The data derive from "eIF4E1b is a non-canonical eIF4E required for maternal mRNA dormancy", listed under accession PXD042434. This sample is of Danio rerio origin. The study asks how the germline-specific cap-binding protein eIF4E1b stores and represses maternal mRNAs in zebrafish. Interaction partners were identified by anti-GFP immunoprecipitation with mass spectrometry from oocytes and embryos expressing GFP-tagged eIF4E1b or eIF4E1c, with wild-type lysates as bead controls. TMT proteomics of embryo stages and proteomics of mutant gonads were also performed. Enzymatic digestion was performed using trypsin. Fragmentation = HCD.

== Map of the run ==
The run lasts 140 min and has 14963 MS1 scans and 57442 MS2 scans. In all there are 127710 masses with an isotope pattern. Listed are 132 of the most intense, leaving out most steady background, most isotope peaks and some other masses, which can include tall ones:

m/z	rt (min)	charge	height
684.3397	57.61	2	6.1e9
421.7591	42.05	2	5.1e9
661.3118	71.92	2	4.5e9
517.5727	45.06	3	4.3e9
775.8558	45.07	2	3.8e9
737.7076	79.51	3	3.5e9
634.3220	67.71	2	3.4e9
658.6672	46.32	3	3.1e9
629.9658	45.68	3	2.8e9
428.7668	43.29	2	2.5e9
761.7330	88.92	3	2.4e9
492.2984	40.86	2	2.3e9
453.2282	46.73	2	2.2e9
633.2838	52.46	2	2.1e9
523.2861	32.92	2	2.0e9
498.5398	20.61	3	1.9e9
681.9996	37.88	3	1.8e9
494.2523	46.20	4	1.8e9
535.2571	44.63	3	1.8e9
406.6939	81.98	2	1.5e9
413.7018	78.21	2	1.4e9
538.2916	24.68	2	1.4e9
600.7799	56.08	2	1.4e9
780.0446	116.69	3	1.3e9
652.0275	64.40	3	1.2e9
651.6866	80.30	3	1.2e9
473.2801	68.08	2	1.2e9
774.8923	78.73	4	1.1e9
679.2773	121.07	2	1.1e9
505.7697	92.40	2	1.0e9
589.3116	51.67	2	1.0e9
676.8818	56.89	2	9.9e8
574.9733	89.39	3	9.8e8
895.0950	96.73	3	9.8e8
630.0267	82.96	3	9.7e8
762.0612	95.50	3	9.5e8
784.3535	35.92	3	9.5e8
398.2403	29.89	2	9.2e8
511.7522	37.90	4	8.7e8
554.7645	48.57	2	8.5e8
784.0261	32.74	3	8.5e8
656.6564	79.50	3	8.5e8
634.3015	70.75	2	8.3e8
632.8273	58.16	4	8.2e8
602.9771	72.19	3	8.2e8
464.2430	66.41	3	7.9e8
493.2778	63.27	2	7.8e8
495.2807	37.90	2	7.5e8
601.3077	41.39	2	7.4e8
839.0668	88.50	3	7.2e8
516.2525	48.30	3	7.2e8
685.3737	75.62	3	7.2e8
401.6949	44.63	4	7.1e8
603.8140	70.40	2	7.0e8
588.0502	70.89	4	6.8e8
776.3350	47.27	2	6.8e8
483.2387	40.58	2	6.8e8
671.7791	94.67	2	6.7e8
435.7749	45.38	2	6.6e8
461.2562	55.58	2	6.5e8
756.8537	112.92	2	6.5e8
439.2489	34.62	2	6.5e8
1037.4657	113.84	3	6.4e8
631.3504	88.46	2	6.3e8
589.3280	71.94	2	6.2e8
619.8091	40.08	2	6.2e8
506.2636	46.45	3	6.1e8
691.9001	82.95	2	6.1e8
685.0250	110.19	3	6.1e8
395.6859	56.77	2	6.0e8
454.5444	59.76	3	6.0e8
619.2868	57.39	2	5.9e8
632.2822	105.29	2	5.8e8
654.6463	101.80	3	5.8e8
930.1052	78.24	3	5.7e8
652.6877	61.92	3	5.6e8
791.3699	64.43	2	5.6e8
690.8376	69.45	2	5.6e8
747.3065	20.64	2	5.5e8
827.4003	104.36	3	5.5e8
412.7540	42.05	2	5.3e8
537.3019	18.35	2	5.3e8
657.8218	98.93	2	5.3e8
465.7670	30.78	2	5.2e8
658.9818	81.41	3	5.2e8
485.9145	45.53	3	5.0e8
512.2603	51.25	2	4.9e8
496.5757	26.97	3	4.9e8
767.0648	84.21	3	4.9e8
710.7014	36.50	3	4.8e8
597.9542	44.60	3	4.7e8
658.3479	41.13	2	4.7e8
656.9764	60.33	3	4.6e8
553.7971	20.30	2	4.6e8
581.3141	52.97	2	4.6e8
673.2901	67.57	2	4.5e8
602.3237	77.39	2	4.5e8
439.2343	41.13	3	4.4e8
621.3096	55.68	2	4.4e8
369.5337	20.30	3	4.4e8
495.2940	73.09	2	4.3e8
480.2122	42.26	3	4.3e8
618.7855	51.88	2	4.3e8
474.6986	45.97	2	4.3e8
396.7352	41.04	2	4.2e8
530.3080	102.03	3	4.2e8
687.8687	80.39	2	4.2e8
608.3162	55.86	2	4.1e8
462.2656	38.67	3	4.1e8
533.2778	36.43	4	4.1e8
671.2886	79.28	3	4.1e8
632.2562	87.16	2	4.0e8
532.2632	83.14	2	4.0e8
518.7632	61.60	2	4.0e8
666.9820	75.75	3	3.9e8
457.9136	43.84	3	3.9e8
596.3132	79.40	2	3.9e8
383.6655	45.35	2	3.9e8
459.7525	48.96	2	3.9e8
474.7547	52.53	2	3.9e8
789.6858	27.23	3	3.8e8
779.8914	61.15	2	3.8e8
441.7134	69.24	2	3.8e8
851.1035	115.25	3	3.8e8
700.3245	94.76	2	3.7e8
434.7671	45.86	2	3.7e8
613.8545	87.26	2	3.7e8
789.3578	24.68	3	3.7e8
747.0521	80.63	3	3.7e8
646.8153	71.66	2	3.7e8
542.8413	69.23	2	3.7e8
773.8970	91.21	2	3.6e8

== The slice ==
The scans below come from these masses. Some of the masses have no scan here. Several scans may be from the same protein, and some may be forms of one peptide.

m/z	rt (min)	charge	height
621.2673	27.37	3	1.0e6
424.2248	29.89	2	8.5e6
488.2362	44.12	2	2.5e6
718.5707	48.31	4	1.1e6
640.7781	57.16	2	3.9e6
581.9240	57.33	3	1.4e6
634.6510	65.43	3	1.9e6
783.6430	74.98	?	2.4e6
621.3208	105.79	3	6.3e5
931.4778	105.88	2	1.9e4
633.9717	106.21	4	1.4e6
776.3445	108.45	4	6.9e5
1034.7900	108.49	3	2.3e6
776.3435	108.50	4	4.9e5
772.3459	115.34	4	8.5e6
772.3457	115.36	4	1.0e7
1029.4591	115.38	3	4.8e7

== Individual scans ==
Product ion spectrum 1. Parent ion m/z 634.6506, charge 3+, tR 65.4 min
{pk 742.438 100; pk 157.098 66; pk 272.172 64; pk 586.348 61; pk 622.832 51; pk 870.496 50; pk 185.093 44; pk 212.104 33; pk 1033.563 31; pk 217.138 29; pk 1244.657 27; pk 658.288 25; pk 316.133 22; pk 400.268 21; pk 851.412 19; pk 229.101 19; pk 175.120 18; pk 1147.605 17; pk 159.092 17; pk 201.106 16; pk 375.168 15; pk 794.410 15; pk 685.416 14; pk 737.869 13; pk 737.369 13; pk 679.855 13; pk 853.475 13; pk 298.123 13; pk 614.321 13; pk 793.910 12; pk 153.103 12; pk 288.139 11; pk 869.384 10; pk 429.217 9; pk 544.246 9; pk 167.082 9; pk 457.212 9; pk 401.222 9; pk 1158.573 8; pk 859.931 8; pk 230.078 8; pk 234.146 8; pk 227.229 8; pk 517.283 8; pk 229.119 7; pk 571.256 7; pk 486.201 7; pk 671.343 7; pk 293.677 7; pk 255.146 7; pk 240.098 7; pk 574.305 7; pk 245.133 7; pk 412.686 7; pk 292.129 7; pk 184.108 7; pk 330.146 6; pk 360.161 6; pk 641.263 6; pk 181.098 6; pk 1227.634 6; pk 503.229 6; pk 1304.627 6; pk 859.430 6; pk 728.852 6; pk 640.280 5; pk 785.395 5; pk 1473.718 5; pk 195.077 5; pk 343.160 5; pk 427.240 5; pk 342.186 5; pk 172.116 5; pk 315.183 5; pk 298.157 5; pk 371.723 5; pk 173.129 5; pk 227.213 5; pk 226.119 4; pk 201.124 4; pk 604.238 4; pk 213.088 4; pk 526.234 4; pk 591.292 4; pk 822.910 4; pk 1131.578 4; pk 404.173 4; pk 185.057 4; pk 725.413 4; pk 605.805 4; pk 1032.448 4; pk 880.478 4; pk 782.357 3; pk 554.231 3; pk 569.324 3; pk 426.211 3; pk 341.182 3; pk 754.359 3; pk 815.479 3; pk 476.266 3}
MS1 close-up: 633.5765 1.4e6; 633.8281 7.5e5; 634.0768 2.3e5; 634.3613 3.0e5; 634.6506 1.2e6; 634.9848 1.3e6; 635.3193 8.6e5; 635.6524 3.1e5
Ion assignments: 175.120 y_1 | 272.172 y_2 | 400.268 y_3 | 586.348 y_4 | 293.677 y_4 2+ | 685.416 y_5 | 742.438 y_6 | 371.723 y_6 2+ | 870.496 y_7 | 1033.563 y_8 | 517.283 y_8 2+ | 1147.605 y_9 | 574.305 y_9 2+ | 1244.657 y_10 | 622.832 y_10 2+ | 679.855 y_11 2+ | 1473.718 y_12 | 737.369 y_12 2+ | 793.910 y_13 2+ | 859.430 y_14 2+ | 185.093 b_2 | 316.133 b_3 | 429.217 b_4 | 544.246 b_5 | 658.288 b_6 | 869.384 b_8 | 1032.448 b_9 | 255.146 y_2-NH3 | 569.324 y_4-NH3 | 725.413 y_6-NH3 | 853.475 y_7-NH3 | 427.240 y_7-NH3 2+ | 1227.634 y_10-NH3 | 614.321 y_10-NH3 2+ | 671.343 y_11-NH3 2+ | 728.852 y_12-NH3 2+ | 785.395 y_13-NH3 2+ | 167.082 b_2-H2O | 298.123 b_3-H2O | 526.234 b_5-H2O | 640.280 b_6-H2O | 641.263 b_6-NH3 | 157.098 a_2 | 288.139 a_3 | 401.222 a_4 | 184.108 internal NP-CO | 201.106 internal PM-CO | 201.124 internal ID-CO | 212.104 internal NP | 217.138 internal MI-CO | 229.101 internal PM | 229.119 internal ID | 230.078 internal DN | 245.133 internal MI | 292.129 internal YQ | 315.183 internal WK | 342.186 internal PMI | 343.160 internal IDN | 360.161 internal MID | 375.168 internal PNY | 457.212 internal PMID | 503.229 internal PNYQ | 571.256 internal PMIDN | 159.092 immonium W | 737.869 y_12 2+ 13C | 794.410 y_13 2+ 13C | 859.931 y_14 2+ 13C
Top candidate: SPMIDNPNYQGVWKPR 98%
From: Calnexin (canx, F1QKS4)
Probable co-eluting peptide: EQPDKPQLDPYDMAVR, charge 3, m/z 634.64; its peaks: 476.266 y_4 | 591.292 y_5 | 754.359 y_6 | 851.412 y_7 | 1304.627 y_11

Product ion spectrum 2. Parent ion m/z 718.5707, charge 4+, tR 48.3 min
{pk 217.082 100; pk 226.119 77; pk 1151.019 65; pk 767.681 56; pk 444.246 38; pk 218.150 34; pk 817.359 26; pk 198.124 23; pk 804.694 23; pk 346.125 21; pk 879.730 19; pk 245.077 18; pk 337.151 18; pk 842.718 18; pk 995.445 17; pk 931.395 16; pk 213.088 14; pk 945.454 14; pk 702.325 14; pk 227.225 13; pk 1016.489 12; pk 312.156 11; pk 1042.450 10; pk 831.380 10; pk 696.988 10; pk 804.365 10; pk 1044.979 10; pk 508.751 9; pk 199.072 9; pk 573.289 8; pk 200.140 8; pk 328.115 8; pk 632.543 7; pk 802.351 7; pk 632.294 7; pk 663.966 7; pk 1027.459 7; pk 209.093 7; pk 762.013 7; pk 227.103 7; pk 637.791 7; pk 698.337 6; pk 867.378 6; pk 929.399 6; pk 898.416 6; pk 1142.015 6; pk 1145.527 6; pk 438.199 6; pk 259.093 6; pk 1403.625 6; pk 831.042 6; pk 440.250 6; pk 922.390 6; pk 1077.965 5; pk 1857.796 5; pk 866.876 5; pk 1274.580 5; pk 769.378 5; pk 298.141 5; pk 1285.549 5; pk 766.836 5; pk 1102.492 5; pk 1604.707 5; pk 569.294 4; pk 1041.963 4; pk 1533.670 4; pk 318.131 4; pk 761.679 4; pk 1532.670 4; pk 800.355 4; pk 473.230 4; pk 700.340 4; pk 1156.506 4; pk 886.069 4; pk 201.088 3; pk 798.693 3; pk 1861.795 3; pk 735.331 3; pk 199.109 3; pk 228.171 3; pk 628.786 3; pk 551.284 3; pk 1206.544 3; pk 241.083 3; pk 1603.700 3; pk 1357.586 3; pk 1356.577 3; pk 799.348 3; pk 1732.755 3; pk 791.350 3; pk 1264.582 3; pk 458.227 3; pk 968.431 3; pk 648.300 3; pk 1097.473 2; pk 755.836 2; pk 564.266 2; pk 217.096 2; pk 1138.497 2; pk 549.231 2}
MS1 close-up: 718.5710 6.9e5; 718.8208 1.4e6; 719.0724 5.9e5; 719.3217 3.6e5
Ion assignments: 218.150 y_2 | 444.246 y_4 | 573.289 y_5 | 817.359 y_7 | 945.454 y_8 | 473.230 y_8 2+ | 1016.489 y_9 | 508.751 y_9 2+ | 1145.527 y_10 | 1274.580 y_11 | 637.791 y_11 2+ | 1403.625 y_12 | 1532.670 y_13 | 766.836 y_13 2+ | 1603.700 y_14 | 802.351 y_14 2+ | 1732.755 y_15 | 866.876 y_15 2+ | 1861.795 y_16 | 931.395 y_16 2+ | 995.445 y_17 2+ | 663.966 y_17 3+ | 1044.979 y_18 2+ | 696.988 y_18 3+ | 1102.492 y_19 2+ | 735.331 y_19 3+ | 1151.019 y_20 2+ | 767.681 y_20 3+ | 842.718 y_22 3+ | 632.294 y_22 4+ | 217.082 b_2 | 346.125 b_3 | 799.348 b_14 2+ | 200.140 y_2-H2O | 564.266 y_10-H2O 2+ | 628.786 y_11-H2O 2+ | 922.390 y_16-H2O 2+ | 1142.015 y_20-H2O 2+ | 1206.544 y_21-NH3 2+ | 199.072 b_2-H2O | 328.115 b_3-H2O | 318.131 a_3 | 198.124 internal PQ-CO | 199.109 internal EP-CO | 201.088 internal EA | 209.093 internal EP-H2O | 213.088 internal PD | 226.119 internal PQ | 227.103 internal EP | 228.171 internal VK | 241.083 internal EE-H2O | 245.077 internal DE | 259.093 internal EE | 298.141 internal PEA | 312.156 internal PDV | 438.199 internal PQPD | 440.250 internal PDVK | 458.227 internal KEEA | 569.294 internal PDVKE | 698.337 internal PDVKEE | 632.543 y_22 4+ 13C | 867.378 y_15 2+ 13C | 1533.670 y_13 13C | 1604.707 y_14 13C
Top candidate: TDEPQPDVKEEAEEEEAKDEEPEAK 99%
From: Calnexin (canx, F1QKS4)

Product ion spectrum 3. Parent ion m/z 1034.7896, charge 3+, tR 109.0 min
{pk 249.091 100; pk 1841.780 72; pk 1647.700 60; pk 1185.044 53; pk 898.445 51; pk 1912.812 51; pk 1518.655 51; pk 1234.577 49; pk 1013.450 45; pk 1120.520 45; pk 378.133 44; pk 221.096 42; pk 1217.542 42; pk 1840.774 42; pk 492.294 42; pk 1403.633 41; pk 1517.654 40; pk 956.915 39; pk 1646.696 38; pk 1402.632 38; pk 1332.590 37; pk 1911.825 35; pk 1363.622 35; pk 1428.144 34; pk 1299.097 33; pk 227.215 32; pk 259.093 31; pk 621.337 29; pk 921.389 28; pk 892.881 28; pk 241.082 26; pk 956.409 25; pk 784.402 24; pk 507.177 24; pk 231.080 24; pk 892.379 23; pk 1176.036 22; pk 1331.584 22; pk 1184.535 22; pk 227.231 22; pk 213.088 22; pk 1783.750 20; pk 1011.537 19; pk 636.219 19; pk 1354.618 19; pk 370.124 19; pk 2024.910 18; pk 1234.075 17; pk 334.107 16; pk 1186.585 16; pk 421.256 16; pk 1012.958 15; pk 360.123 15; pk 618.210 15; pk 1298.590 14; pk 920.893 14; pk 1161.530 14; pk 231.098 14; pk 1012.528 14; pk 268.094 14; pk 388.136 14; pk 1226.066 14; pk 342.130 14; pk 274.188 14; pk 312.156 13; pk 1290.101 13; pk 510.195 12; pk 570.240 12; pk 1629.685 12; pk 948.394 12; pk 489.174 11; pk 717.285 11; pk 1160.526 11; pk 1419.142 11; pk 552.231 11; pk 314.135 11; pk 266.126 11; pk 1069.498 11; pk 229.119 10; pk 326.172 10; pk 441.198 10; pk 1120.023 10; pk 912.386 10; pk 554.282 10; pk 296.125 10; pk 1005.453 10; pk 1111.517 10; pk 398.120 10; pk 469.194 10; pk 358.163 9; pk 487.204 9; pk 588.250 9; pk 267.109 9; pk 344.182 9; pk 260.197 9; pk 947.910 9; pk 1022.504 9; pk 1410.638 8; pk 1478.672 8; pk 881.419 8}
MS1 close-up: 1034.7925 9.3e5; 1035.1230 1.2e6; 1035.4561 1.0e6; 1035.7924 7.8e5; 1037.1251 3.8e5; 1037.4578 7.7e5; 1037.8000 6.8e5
Ion assignments: 274.188 y_2 | 421.256 y_3 | 492.294 y_4 | 621.337 y_5 | 784.402 y_6 | 898.445 y_7 | 1011.537 y_8 | 1160.526 y_9 | 1217.542 y_10 | 1331.584 y_11 | 1402.632 y_12 | 1517.654 y_13 | 1646.696 y_14 | 1783.750 y_15 | 892.379 y_15 2+ | 1840.774 y_16 | 920.893 y_16 2+ | 1911.825 y_17 | 956.409 y_17 2+ | 2024.910 y_18 | 1012.958 y_18 2+ | 1069.498 y_19 2+ | 1120.023 y_20 2+ | 1184.535 y_21 2+ | 1234.075 y_22 2+ | 1298.590 y_23 2+ | 249.091 b_2 | 378.133 b_3 | 507.177 b_4 | 636.219 b_5 | 881.419 y_7-NH3 | 1629.685 y_14-NH3 | 912.386 y_16-NH3 2+ | 947.910 y_17-NH3 2+ | 1111.517 y_20-NH3 2+ | 1176.036 y_21-NH3 2+ | 1354.618 y_24-NH3 2+ | 1419.142 y_25-NH3 2+ | 231.080 b_2-H2O | 314.135 b_3-CH4SO | 360.123 b_3-H2O | 618.210 b_5-H2O | 717.285 b_6-H2O | 221.096 a_2 | 1013.450 prec-CH4SO 3+ | 213.088 internal TE-H2O | 229.119 internal EV | 231.098 internal TE | 241.082 internal EE-H2O | 259.093 internal EE | 266.126 internal AGH | 267.109 internal HE | 326.172 internal ETL-H2O | 344.182 internal ETL | 358.163 internal EEV | 370.124 internal EEE-H2O | 388.136 internal EEE | 487.204 internal EEEV | 892.881 y_15 2+ 13C | 921.389 y_16 2+ 13C | 956.915 y_17 2+ 13C | 1161.530 y_9 13C | 1185.044 y_21 2+ 13C | 1299.097 y_23 2+ 13C | 1403.633 y_12 13C | 1518.655 y_13 13C | 1647.700 y_14 13C | 1841.780 y_16 13C | 1912.812 y_17 13C
Top candidate: M[+15.9949]TEEEVETLLAGHEDANGC[+45.9877]INYEAFVR 90%
From: a variant or close relative of Uncharacterized protein isoform X4 (hm:zehn1575, A0A8M6Z3P2)

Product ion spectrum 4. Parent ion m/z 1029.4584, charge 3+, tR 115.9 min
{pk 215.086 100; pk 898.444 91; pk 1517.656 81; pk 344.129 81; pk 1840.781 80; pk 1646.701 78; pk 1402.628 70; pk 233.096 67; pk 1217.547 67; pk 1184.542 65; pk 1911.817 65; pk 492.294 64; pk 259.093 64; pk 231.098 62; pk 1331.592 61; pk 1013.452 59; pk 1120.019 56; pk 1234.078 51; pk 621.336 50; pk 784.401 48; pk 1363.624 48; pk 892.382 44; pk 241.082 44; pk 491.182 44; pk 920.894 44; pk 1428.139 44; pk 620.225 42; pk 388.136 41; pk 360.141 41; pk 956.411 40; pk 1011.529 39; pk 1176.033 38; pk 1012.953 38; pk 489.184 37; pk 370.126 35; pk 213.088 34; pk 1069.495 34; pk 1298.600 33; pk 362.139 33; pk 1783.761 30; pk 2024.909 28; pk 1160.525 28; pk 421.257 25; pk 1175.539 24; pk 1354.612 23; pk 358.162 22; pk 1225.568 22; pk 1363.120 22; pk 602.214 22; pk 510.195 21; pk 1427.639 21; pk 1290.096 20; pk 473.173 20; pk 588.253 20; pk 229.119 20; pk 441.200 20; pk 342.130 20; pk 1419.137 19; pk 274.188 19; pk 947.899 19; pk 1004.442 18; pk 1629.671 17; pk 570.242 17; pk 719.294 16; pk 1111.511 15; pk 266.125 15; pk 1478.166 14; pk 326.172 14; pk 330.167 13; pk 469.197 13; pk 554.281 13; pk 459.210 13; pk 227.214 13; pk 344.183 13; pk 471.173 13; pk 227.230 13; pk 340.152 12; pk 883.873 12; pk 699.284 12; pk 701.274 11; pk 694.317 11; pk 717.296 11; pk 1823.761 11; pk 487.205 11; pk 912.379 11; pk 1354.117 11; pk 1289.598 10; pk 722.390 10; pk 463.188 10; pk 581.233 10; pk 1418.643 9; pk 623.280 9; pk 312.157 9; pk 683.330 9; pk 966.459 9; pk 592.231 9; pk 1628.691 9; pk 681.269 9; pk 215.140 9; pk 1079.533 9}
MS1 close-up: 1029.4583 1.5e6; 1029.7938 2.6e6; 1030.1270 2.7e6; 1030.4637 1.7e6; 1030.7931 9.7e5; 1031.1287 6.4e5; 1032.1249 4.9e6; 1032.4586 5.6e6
Relative to scan 3, the neutral mass is about 15.99 Da lighter. Shared peaks include that scan's y_17 2+, y_18, y_18 2+, y_19 2+, y_20 2+, y_21 2+, y_22 2+ and y_23 2+. Shifted by that mass: scan 3's b_2 to 233.096, b_3 to 362.139, b_4 to 491.182, b_5 to 620.225.
Ion assignments: 274.188 y_2 | 421.257 y_3 | 492.294 y_4 | 621.336 y_5 | 784.401 y_6 | 898.444 y_7 | 1011.529 y_8 | 1160.525 y_9 | 1217.547 y_10 | 1331.592 y_11 | 1402.628 y_12 | 1517.656 y_13 | 1646.701 y_14 | 1783.761 y_15 | 892.382 y_15 2+ | 1840.781 y_16 | 920.894 y_16 2+ | 1911.817 y_17 | 956.411 y_17 2+ | 2024.909 y_18 | 1012.953 y_18 2+ | 1069.495 y_19 2+ | 1120.019 y_20 2+ | 1184.542 y_21 2+ | 1234.078 y_22 2+ | 1298.600 y_23 2+ | 1363.120 y_24 2+ | 1427.639 y_25 2+ | 1478.166 y_26 2+ | 233.096 b_2 | 362.139 b_3 | 491.182 b_4 | 620.225 b_5 | 719.294 b_6 | 1628.691 y_14-H2O | 1629.671 y_14-NH3 | 883.873 y_15-NH3 2+ | 1823.761 y_16-NH3 | 912.379 y_16-NH3 2+ | 947.899 y_17-NH3 2+ | 1004.442 y_18-NH3 2+ | 1111.511 y_20-NH3 2+ | 1176.033 y_21-NH3 2+ | 1225.568 y_22-NH3 2+ | 1289.598 y_23-H2O 2+ | 1354.117 y_24-H2O 2+ | 1354.612 y_24-NH3 2+ | 1418.643 y_25-H2O 2+ | 1419.137 y_25-NH3 2+ | 215.086 b_2-H2O | 344.129 b_3-H2O | 473.173 b_4-H2O | 602.214 b_5-H2O | 463.188 a_4 | 592.231 a_5 | 213.088 internal TE-H2O | 215.140 internal TL | 229.119 internal EV | 231.098 internal TE | 241.082 internal EE-H2O | 259.093 internal EE | 266.125 internal AGH | 312.157 internal VET-H2O | 326.172 internal ETL-H2O | 330.167 internal VET | 340.152 internal EEV-H2O | 342.130 internal TEE-H2O | 344.183 internal ETL | 358.162 internal EEV | 360.141 internal TEE | 370.126 internal EEE-H2O | 388.136 internal EEE | 459.210 internal EVET | 487.205 internal EEEV | 489.184 internal TEEE | 1013.452 y_18 2+ 13C | 1290.096 y_23-H2O 2+ 13C | 1363.624 y_24 2+ 13C | 1428.139 y_25 2+ 13C
Top candidate: MTEEEVETLLAGHEDANGC[+45.9877]INYEAFVR 90%
From: a variant or close relative of Uncharacterized protein isoform X4 (hm:zehn1575, A0A8M6Z3P2)

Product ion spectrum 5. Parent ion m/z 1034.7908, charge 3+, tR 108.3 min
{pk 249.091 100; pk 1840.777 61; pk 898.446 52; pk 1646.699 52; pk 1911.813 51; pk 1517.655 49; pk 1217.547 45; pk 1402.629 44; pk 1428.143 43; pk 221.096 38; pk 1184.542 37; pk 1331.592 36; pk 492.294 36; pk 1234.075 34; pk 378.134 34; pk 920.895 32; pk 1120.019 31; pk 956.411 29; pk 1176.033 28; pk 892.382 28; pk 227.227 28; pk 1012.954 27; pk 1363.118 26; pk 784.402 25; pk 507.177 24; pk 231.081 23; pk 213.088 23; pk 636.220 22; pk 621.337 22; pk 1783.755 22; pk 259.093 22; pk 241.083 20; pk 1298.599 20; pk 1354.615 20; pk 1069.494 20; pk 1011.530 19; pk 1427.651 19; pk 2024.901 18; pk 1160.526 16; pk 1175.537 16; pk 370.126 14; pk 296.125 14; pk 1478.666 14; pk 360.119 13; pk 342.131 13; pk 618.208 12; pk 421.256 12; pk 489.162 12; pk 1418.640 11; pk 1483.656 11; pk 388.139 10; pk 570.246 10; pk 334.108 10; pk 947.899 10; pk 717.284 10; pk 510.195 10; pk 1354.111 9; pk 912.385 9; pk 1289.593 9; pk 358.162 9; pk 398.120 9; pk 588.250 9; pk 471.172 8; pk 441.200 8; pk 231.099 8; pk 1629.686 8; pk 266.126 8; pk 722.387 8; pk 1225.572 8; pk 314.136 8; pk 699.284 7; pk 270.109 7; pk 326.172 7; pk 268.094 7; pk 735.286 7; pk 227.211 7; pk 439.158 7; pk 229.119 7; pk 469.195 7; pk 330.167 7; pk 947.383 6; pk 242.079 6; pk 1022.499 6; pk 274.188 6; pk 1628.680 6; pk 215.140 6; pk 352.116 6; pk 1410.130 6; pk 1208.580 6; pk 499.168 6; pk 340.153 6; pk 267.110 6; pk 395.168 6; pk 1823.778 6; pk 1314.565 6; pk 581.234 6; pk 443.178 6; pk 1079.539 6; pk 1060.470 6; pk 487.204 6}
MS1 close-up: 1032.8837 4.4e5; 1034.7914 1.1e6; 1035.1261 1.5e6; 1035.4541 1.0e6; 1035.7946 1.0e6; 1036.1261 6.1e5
The same precursor as scan 3. Recurring here: scan 3's y_17 2+, y_18, y_18 2+, y_19 2+, y_20 2+, y_21 2+, y_22 2+ and y_23 2+.
Ion assignments: 274.188 y_2 | 421.256 y_3 | 492.294 y_4 | 621.337 y_5 | 784.402 y_6 | 898.446 y_7 | 1011.530 y_8 | 1160.526 y_9 | 1217.547 y_10 | 1331.592 y_11 | 1402.629 y_12 | 1517.655 y_13 | 1646.699 y_14 | 1783.755 y_15 | 892.382 y_15 2+ | 1840.777 y_16 | 920.895 y_16 2+ | 1911.813 y_17 | 956.411 y_17 2+ | 2024.901 y_18 | 1012.954 y_18 2+ | 1069.494 y_19 2+ | 1120.019 y_20 2+ | 1184.542 y_21 2+ | 1234.075 y_22 2+ | 1298.599 y_23 2+ | 1363.118 y_24 2+ | 1427.651 y_25 2+ | 249.091 b_2 | 378.134 b_3 | 507.177 b_4 | 636.220 b_5 | 735.286 b_6 | 1314.565 y_11-NH3 | 1628.680 y_14-H2O | 1629.686 y_14-NH3 | 912.385 y_16-NH3 2+ | 947.899 y_17-NH3 2+ | 1175.537 y_21-H2O 2+ | 1176.033 y_21-NH3 2+ | 1225.572 y_22-NH3 2+ | 1289.593 y_23-H2O 2+ | 1354.111 y_24-H2O 2+ | 1354.615 y_24-NH3 2+ | 1418.640 y_25-H2O 2+ | 231.081 b_2-H2O | 314.136 b_3-CH4SO | 360.119 b_3-H2O | 443.178 b_4-CH4SO | 489.162 b_4-H2O | 618.208 b_5-H2O | 717.284 b_6-H2O | 221.096 a_2 | 213.088 internal TE-H2O | 215.140 internal TL | 229.119 internal EV | 231.099 internal TE | 241.083 internal EE-H2O | 259.093 internal EE | 266.126 internal AGH | 267.110 internal HE | 330.167 internal VET | 340.153 internal EEV-H2O | 358.162 internal EEV | 370.126 internal EEE-H2O | 388.139 internal EEE | 395.168 internal AGHE | 439.158 internal GHED | 487.204 internal EEEV | 1428.143 y_25 2+ 13C
Top candidate: M[+15.9949]TEEEVETLLAGHEDANGC[+45.9877]INYEAFVR 90%
From: a variant or close relative of Uncharacterized protein isoform X4 (hm:zehn1575, A0A8M6Z3P2)

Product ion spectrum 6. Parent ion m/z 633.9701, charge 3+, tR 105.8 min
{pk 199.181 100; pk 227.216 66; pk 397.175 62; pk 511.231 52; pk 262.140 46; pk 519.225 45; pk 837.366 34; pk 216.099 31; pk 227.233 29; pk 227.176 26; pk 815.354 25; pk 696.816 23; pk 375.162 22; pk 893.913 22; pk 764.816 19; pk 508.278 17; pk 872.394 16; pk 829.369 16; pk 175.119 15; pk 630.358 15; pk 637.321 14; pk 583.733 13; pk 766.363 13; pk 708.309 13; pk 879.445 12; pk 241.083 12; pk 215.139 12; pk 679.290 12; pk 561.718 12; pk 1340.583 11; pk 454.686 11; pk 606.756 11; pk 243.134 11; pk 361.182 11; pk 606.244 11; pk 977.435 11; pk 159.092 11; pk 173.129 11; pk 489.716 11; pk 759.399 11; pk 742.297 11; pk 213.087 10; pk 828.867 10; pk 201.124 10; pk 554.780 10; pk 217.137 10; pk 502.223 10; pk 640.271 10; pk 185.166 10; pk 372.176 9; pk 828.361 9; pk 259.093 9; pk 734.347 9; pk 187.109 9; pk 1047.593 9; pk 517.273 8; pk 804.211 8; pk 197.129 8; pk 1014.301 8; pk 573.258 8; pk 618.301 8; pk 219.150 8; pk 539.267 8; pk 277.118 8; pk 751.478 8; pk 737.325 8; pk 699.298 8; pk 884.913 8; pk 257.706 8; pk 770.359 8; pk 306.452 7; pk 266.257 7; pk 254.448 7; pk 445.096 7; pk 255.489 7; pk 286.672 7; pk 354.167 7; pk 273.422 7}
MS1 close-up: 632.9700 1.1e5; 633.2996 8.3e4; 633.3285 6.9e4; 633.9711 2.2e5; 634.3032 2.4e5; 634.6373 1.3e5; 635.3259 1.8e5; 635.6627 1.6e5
Ion assignments: 262.140 y_2 | 508.278 y_4 | 637.321 y_5 | 766.363 y_6 | 879.445 y_7 | 573.258 y_9 2+ | 837.366 y_14 2+ | 893.913 y_15 2+ | 227.176 b_2 | 828.361 y_14-H2O 2+ | 199.181 a_2 | 354.167 internal LEE-H2O | 372.176 internal LEE | 828.867 y_14-H2O 2+ 13C | 829.369 y_14-H2O 2+ 13C2
Top candidate: LLSQTPDLDLEEFVDK plus a calcium ion in place of two protons (+37.947 Da), site not determined 90%
From: Calnexin (canx, F1QKS4)

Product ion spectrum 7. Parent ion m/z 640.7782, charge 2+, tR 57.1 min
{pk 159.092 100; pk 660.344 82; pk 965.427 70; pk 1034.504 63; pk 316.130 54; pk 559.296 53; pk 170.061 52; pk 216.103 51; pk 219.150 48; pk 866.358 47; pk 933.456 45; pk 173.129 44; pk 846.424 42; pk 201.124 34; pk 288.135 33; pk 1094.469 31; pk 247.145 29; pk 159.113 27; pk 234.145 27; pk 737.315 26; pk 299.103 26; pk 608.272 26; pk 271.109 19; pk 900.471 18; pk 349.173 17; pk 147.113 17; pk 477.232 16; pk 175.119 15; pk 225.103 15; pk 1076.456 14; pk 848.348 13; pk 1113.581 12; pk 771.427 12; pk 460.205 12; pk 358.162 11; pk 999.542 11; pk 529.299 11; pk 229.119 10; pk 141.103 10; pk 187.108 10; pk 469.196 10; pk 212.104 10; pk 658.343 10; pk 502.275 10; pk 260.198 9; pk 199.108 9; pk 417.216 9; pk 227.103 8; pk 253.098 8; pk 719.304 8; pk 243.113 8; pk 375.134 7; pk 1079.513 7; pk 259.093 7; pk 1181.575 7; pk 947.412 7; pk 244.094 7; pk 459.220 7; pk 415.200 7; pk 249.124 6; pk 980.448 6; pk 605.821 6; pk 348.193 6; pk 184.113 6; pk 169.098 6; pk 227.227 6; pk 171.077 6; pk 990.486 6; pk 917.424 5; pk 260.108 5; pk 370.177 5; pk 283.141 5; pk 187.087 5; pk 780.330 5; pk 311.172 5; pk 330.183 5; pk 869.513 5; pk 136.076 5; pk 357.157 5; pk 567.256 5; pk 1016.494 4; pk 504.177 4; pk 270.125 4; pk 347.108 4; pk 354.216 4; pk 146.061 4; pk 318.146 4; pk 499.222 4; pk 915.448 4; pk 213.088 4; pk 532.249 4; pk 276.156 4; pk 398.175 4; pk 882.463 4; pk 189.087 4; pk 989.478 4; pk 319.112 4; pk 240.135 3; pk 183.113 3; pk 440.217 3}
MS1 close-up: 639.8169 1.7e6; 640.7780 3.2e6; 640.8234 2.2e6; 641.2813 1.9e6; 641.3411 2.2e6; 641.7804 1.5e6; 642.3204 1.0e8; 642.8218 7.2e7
Ion assignments: 147.113 y_1 | 234.145 y_2 | 349.173 y_3 | 477.232 y_4 | 608.272 y_5 | 737.315 y_6 | 866.358 y_7 | 965.427 y_8 | 1094.469 y_9 | 316.130 b_2 | 415.200 b_3 | 459.220 y_4-H2O | 460.205 y_4-NH3 | 719.304 y_6-H2O | 848.348 y_7-H2O | 947.412 y_8-H2O | 1076.456 y_9-H2O | 288.135 a_2 | 358.162 internal EVE | 375.134 internal MQD | 504.177 internal EMQD | 159.092 immonium W
Top candidate: WEVEEMQDSK 99%
From: Calnexin (canx, F1QKS4)

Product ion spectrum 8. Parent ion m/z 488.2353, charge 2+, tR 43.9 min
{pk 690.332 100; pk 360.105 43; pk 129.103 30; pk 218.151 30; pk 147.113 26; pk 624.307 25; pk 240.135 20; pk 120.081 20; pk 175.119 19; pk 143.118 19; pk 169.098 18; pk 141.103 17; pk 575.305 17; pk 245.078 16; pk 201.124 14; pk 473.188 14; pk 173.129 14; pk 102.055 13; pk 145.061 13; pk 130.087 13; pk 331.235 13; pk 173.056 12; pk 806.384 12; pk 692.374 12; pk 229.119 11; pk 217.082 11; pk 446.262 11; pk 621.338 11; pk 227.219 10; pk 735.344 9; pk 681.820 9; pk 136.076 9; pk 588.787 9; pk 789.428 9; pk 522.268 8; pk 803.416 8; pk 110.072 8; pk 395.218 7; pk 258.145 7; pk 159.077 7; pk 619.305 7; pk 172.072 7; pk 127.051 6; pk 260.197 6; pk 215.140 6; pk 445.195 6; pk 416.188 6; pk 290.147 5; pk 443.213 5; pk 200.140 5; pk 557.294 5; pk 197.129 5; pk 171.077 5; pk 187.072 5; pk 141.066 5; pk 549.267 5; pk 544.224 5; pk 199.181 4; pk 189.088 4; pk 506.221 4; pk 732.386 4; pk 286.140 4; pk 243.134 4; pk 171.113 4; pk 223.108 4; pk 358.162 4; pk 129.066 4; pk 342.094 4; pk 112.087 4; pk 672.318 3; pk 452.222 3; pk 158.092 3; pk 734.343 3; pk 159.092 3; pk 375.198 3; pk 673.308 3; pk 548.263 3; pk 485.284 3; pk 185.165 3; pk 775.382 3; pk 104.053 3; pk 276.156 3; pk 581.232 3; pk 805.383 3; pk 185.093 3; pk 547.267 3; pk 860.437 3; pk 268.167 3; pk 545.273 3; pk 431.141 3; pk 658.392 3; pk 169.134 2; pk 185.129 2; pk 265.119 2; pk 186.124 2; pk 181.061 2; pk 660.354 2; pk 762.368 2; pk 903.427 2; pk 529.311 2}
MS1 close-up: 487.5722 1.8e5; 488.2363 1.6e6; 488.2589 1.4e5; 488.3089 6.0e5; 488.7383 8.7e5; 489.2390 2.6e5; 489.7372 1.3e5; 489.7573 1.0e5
Ion assignments: 147.113 y_1 | 218.151 y_2 | 331.235 y_3 | 446.262 y_4 | 575.305 y_5 | 690.332 y_6 | 803.416 y_7 | 860.437 y_8 | 173.056 b_2 | 286.140 b_3 | 129.103 y_1-H2O | 130.087 y_1-NH3 | 200.140 y_2-H2O | 201.124 y_2-NH3 | 557.294 y_5-H2O | 672.318 y_6-H2O | 673.308 y_6-NH3 | 145.061 a_2 | 258.145 a_3 | 342.094 internal DED-H2O | 358.162 internal IDE | 360.105 internal DED | 473.188 internal IDED | 102.055 immonium E
Top candidate: DGIDEDIAK 99%
From: Calnexin (canx, F1QKS4)

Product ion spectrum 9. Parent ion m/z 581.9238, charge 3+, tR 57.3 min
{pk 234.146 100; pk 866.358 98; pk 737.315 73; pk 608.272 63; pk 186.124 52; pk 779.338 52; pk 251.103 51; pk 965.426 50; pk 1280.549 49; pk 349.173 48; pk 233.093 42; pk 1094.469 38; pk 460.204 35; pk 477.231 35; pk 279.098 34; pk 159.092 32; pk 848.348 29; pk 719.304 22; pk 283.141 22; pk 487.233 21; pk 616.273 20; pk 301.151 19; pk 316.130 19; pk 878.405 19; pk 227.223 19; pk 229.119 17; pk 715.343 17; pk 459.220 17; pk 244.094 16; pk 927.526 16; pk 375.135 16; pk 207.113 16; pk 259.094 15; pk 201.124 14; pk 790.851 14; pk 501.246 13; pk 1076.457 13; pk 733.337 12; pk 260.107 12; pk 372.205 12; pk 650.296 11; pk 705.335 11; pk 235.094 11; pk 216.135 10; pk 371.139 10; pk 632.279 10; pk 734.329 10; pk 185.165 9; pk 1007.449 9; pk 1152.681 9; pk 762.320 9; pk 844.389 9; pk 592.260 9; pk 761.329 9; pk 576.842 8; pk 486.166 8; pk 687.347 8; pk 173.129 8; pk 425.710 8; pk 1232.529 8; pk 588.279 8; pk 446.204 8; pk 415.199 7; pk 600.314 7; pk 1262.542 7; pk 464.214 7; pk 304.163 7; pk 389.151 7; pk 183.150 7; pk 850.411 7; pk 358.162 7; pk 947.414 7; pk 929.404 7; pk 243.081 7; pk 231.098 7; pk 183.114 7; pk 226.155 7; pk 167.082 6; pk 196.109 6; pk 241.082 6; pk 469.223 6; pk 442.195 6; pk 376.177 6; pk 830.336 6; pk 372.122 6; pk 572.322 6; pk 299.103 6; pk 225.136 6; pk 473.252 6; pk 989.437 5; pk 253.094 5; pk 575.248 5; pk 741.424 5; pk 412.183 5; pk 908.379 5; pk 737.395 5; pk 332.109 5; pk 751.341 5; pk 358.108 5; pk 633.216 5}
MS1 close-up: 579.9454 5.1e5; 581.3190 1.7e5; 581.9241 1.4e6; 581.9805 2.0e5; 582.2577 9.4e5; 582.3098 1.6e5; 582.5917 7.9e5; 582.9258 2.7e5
Relative to scan 7, this peptide measures about 463.21 Da heavier. The peaks in common include that scan's y_2, y_3, y_4, y_5, y_6, y_7, y_8 and y_9. Shifted by that mass: scan 7's b_2 to 779.338 (b_6 here), b_3 to 878.405 (b_7 here).
Ion assignments: 234.146 y_2 | 349.173 y_3 | 477.231 y_4 | 608.272 y_5 | 737.315 y_6 | 866.358 y_7 | 965.426 y_8 | 1094.469 y_9 | 1280.549 y_10 | 733.337 y_12 2+ | 790.851 y_13 2+ | 279.098 b_2 | 464.214 b_4 | 650.296 b_5 | 779.338 b_6 | 878.405 b_7 | 1007.449 b_8 | 216.135 y_2-H2O | 459.220 y_4-H2O | 460.204 y_4-NH3 | 719.304 y_6-H2O | 848.348 y_7-H2O | 947.414 y_8-H2O | 1076.457 y_9-H2O | 1262.542 y_10-H2O | 446.204 b_4-H2O | 632.279 b_5-H2O | 761.329 b_6-H2O | 989.437 b_8-H2O | 251.103 a_2 | 751.341 a_6 | 850.411 a_7 | 186.124 internal GK | 201.124 internal EV-CO | 229.119 internal EV | 231.098 internal EE-CO | 241.082 internal EE-H2O | 244.094 internal QD | 259.094 internal EE | 260.107 internal MQ | 301.151 internal DGK | 316.130 internal WE | 358.162 internal EVE | 371.139 internal EMQ-H2O | 372.205 internal GKW | 375.135 internal MQD | 389.151 internal EMQ | 415.199 internal WEV | 487.233 internal DGKW | 501.246 internal GKWE | 159.092 immonium W
Top candidate: YDGKWEVEEMQDSK 99%
From: Calnexin (canx, F1QKS4)

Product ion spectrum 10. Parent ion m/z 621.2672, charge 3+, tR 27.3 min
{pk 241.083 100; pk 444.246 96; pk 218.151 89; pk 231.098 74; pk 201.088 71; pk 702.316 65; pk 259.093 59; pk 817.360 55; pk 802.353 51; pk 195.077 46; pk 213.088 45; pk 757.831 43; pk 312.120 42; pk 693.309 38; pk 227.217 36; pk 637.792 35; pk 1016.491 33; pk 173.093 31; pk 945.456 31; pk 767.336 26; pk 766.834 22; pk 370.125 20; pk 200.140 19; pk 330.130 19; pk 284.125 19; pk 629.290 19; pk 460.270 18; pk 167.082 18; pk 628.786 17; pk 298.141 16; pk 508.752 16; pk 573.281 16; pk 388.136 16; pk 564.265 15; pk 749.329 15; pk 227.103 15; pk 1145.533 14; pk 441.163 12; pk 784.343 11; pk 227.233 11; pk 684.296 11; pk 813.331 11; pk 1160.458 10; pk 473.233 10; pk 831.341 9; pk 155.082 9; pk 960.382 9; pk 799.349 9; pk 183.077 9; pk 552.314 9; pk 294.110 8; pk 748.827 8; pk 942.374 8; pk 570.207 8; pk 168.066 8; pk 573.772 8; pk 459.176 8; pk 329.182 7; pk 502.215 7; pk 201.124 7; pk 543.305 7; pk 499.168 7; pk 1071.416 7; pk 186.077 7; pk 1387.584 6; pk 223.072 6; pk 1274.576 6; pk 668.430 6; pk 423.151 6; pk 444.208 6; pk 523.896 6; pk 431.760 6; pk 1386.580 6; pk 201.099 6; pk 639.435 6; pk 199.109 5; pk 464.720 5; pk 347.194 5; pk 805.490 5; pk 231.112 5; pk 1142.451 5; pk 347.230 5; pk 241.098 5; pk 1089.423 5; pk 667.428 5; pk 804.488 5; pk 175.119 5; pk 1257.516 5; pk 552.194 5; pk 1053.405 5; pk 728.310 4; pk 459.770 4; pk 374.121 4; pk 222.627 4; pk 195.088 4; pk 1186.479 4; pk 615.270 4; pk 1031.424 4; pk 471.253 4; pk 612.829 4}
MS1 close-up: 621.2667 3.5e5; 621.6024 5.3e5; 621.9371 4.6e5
Compared with scan 2, this peptide measures about 1009.47 Da lighter. The peaks in common include that scan's y_8 2+, y_9, y_9 2+, y_10, y_11, y_11 2+, y_13 2+ and y_14 2+.
Ion assignments: 218.151 y_2 | 347.194 y_3 | 444.246 y_4 | 222.627 y_4 2+ | 817.360 y_7 | 945.456 y_8 | 473.233 y_8 2+ | 1016.491 y_9 | 508.752 y_9 2+ | 1145.533 y_10 | 1274.576 y_11 | 637.792 y_11 2+ | 766.834 y_13 2+ | 802.353 y_14 2+ | 259.093 b_2 | 330.130 b_3 | 459.176 b_4 | 1160.458 b_10 | 200.140 y_2-H2O | 201.124 y_2-NH3 | 329.182 y_3-H2O | 799.349 y_7-H2O | 464.720 y_8-NH3 2+ | 564.265 y_10-H2O 2+ | 628.786 y_11-H2O 2+ | 1386.580 y_12-NH3 | 693.309 y_12-H2O 2+ | 757.831 y_13-H2O 2+ | 241.083 b_2-H2O | 312.120 b_3-H2O | 441.163 b_4-H2O | 570.207 b_5-H2O | 1142.451 b_10-H2O | 231.098 a_2 | 615.270 prec-H2O 3+ | 173.093 internal EA-CO | 183.077 internal EA-H2O | 199.109 internal EP-CO | 201.088 internal EA | 227.103 internal EP | 298.141 internal PEA | 370.125 internal EEE-H2O | 374.121 internal DEE | 388.136 internal EEE | 444.208 internal EAKD | 502.215 internal KDEE | 629.290 y_11-H2O 2+ 13C | 767.336 y_13 2+ 13C | 1387.584 y_12-NH3 13C
Top candidate: EEAEEEEAKDEEPEAK 99%
From: Calnexin (canx, F1QKS4)

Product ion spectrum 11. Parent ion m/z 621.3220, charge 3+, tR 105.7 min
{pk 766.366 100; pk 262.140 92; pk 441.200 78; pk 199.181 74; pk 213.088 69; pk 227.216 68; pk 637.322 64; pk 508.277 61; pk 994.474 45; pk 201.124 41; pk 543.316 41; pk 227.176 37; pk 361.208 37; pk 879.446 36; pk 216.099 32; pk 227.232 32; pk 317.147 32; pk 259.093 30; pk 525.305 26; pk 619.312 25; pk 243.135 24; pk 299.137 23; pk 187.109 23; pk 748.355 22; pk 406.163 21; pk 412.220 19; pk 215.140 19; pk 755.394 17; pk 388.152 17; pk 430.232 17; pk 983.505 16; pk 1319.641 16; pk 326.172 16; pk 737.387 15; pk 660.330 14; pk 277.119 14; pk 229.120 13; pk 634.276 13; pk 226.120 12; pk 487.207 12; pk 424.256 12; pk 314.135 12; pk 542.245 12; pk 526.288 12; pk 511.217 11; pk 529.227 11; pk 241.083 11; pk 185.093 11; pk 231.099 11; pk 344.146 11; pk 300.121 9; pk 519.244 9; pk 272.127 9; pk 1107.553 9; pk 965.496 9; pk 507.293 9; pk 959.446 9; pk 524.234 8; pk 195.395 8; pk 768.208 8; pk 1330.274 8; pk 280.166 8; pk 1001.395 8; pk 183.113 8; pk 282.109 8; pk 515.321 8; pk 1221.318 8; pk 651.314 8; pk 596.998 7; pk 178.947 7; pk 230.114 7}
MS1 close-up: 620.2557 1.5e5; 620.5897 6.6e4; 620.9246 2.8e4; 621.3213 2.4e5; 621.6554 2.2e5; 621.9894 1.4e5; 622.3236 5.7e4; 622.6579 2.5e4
Against scan 6, this peptide measures about 37.94 Da lighter. Shared peaks include scan 6's b_2, y_2, y_4, y_5, y_6 and y_7.
Ion assignments: 262.140 y_2 | 361.208 y_3 | 508.277 y_4 | 637.322 y_5 | 766.366 y_6 | 879.446 y_7 | 994.474 y_8 | 1107.553 y_9 | 1319.641 y_11 | 660.330 y_11 2+ | 227.176 b_2 | 543.316 b_5 | 755.394 b_7 | 983.505 b_9 | 619.312 y_5-H2O | 748.355 y_6-H2O | 651.314 y_11-H2O 2+ | 424.256 b_4-H2O | 525.305 b_5-H2O | 526.288 b_5-NH3 | 737.387 b_7-H2O | 965.496 b_9-H2O | 199.181 a_2 | 515.321 a_5 | 183.113 internal LS-H2O | 185.093 internal PD-CO | 201.124 internal LS | 213.088 internal PD | 215.140 internal LE-CO | 216.099 internal SQ | 229.120 internal DL | 230.114 internal QT | 231.099 internal EE-CO | 241.083 internal EE-H2O | 243.135 internal LE | 259.093 internal EE | 277.119 internal EF | 299.137 internal SQT-H2O | 314.135 internal TPD | 317.147 internal SQT | 326.172 internal PDL | 344.146 internal DLD | 388.152 internal EEF-H2O | 406.163 internal EEF | 430.232 internal LSQT | 441.200 internal PDLD | 487.207 internal DLEE | 519.244 internal LEEF
Top candidate: LLSQTPDLDLEEFVDK 99%
From: Calnexin (canx, F1QKS4)

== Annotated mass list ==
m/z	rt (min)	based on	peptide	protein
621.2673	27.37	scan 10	EEAEEEEAKDEEPEAK	canx
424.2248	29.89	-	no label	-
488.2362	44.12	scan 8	DGIDEDIAK	canx
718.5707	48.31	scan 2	TDEPQPDVKEEAEEEEAKDEEPEAK	canx
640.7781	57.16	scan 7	WEVEEMQDSK	canx
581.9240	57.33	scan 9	YDGKWEVEEMQDSK	canx
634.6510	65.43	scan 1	SPMIDNPNYQGVWKPR	canx
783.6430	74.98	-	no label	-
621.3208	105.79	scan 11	LLSQTPDLDLEEFVDK	canx
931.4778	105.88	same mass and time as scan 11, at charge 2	LLSQTPDLDLEEFVDK	canx
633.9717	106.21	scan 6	LLSQTPDLDLEEFVDK and a calcium ion in place of two protons (+37.947 Da), position not fixed by the fragments	canx
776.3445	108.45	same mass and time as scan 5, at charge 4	M[+15.9949]TEEEVETLLAGHEDANGC[+45.9877]INYEAFVR	a variant or close relative of Uncharacterized protein isoform X4 (A0A8M6Z3P2)
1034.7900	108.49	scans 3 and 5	M[+15.9949]TEEEVETLLAGHEDANGC[+45.9877]INYEAFVR	a variant or close relative of Uncharacterized protein isoform X4 (A0A8M6Z3P2)
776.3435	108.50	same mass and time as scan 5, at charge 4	M[+15.9949]TEEEVETLLAGHEDANGC[+45.9877]INYEAFVR	a variant or close relative of Uncharacterized protein isoform X4 (A0A8M6Z3P2)
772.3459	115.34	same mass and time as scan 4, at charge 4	MTEEEVETLLAGHEDANGC[+45.9877]INYEAFVR	a variant or close relative of Uncharacterized protein isoform X4 (A0A8M6Z3P2)
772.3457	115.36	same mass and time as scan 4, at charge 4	MTEEEVETLLAGHEDANGC[+45.9877]INYEAFVR	a variant or close relative of Uncharacterized protein isoform X4 (A0A8M6Z3P2)
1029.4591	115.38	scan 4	MTEEEVETLLAGHEDANGC[+45.9877]INYEAFVR	a variant or close relative of Uncharacterized protein isoform X4 (A0A8M6Z3P2)

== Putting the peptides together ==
- Scans 1, 2, 6, 7, 8, 9, 10 and 11: 7 peptides of Calnexin (canx, F1QKS4). These scans cover residues 99-121, 175-190, 393-408 and 528-552 of its 600 residues.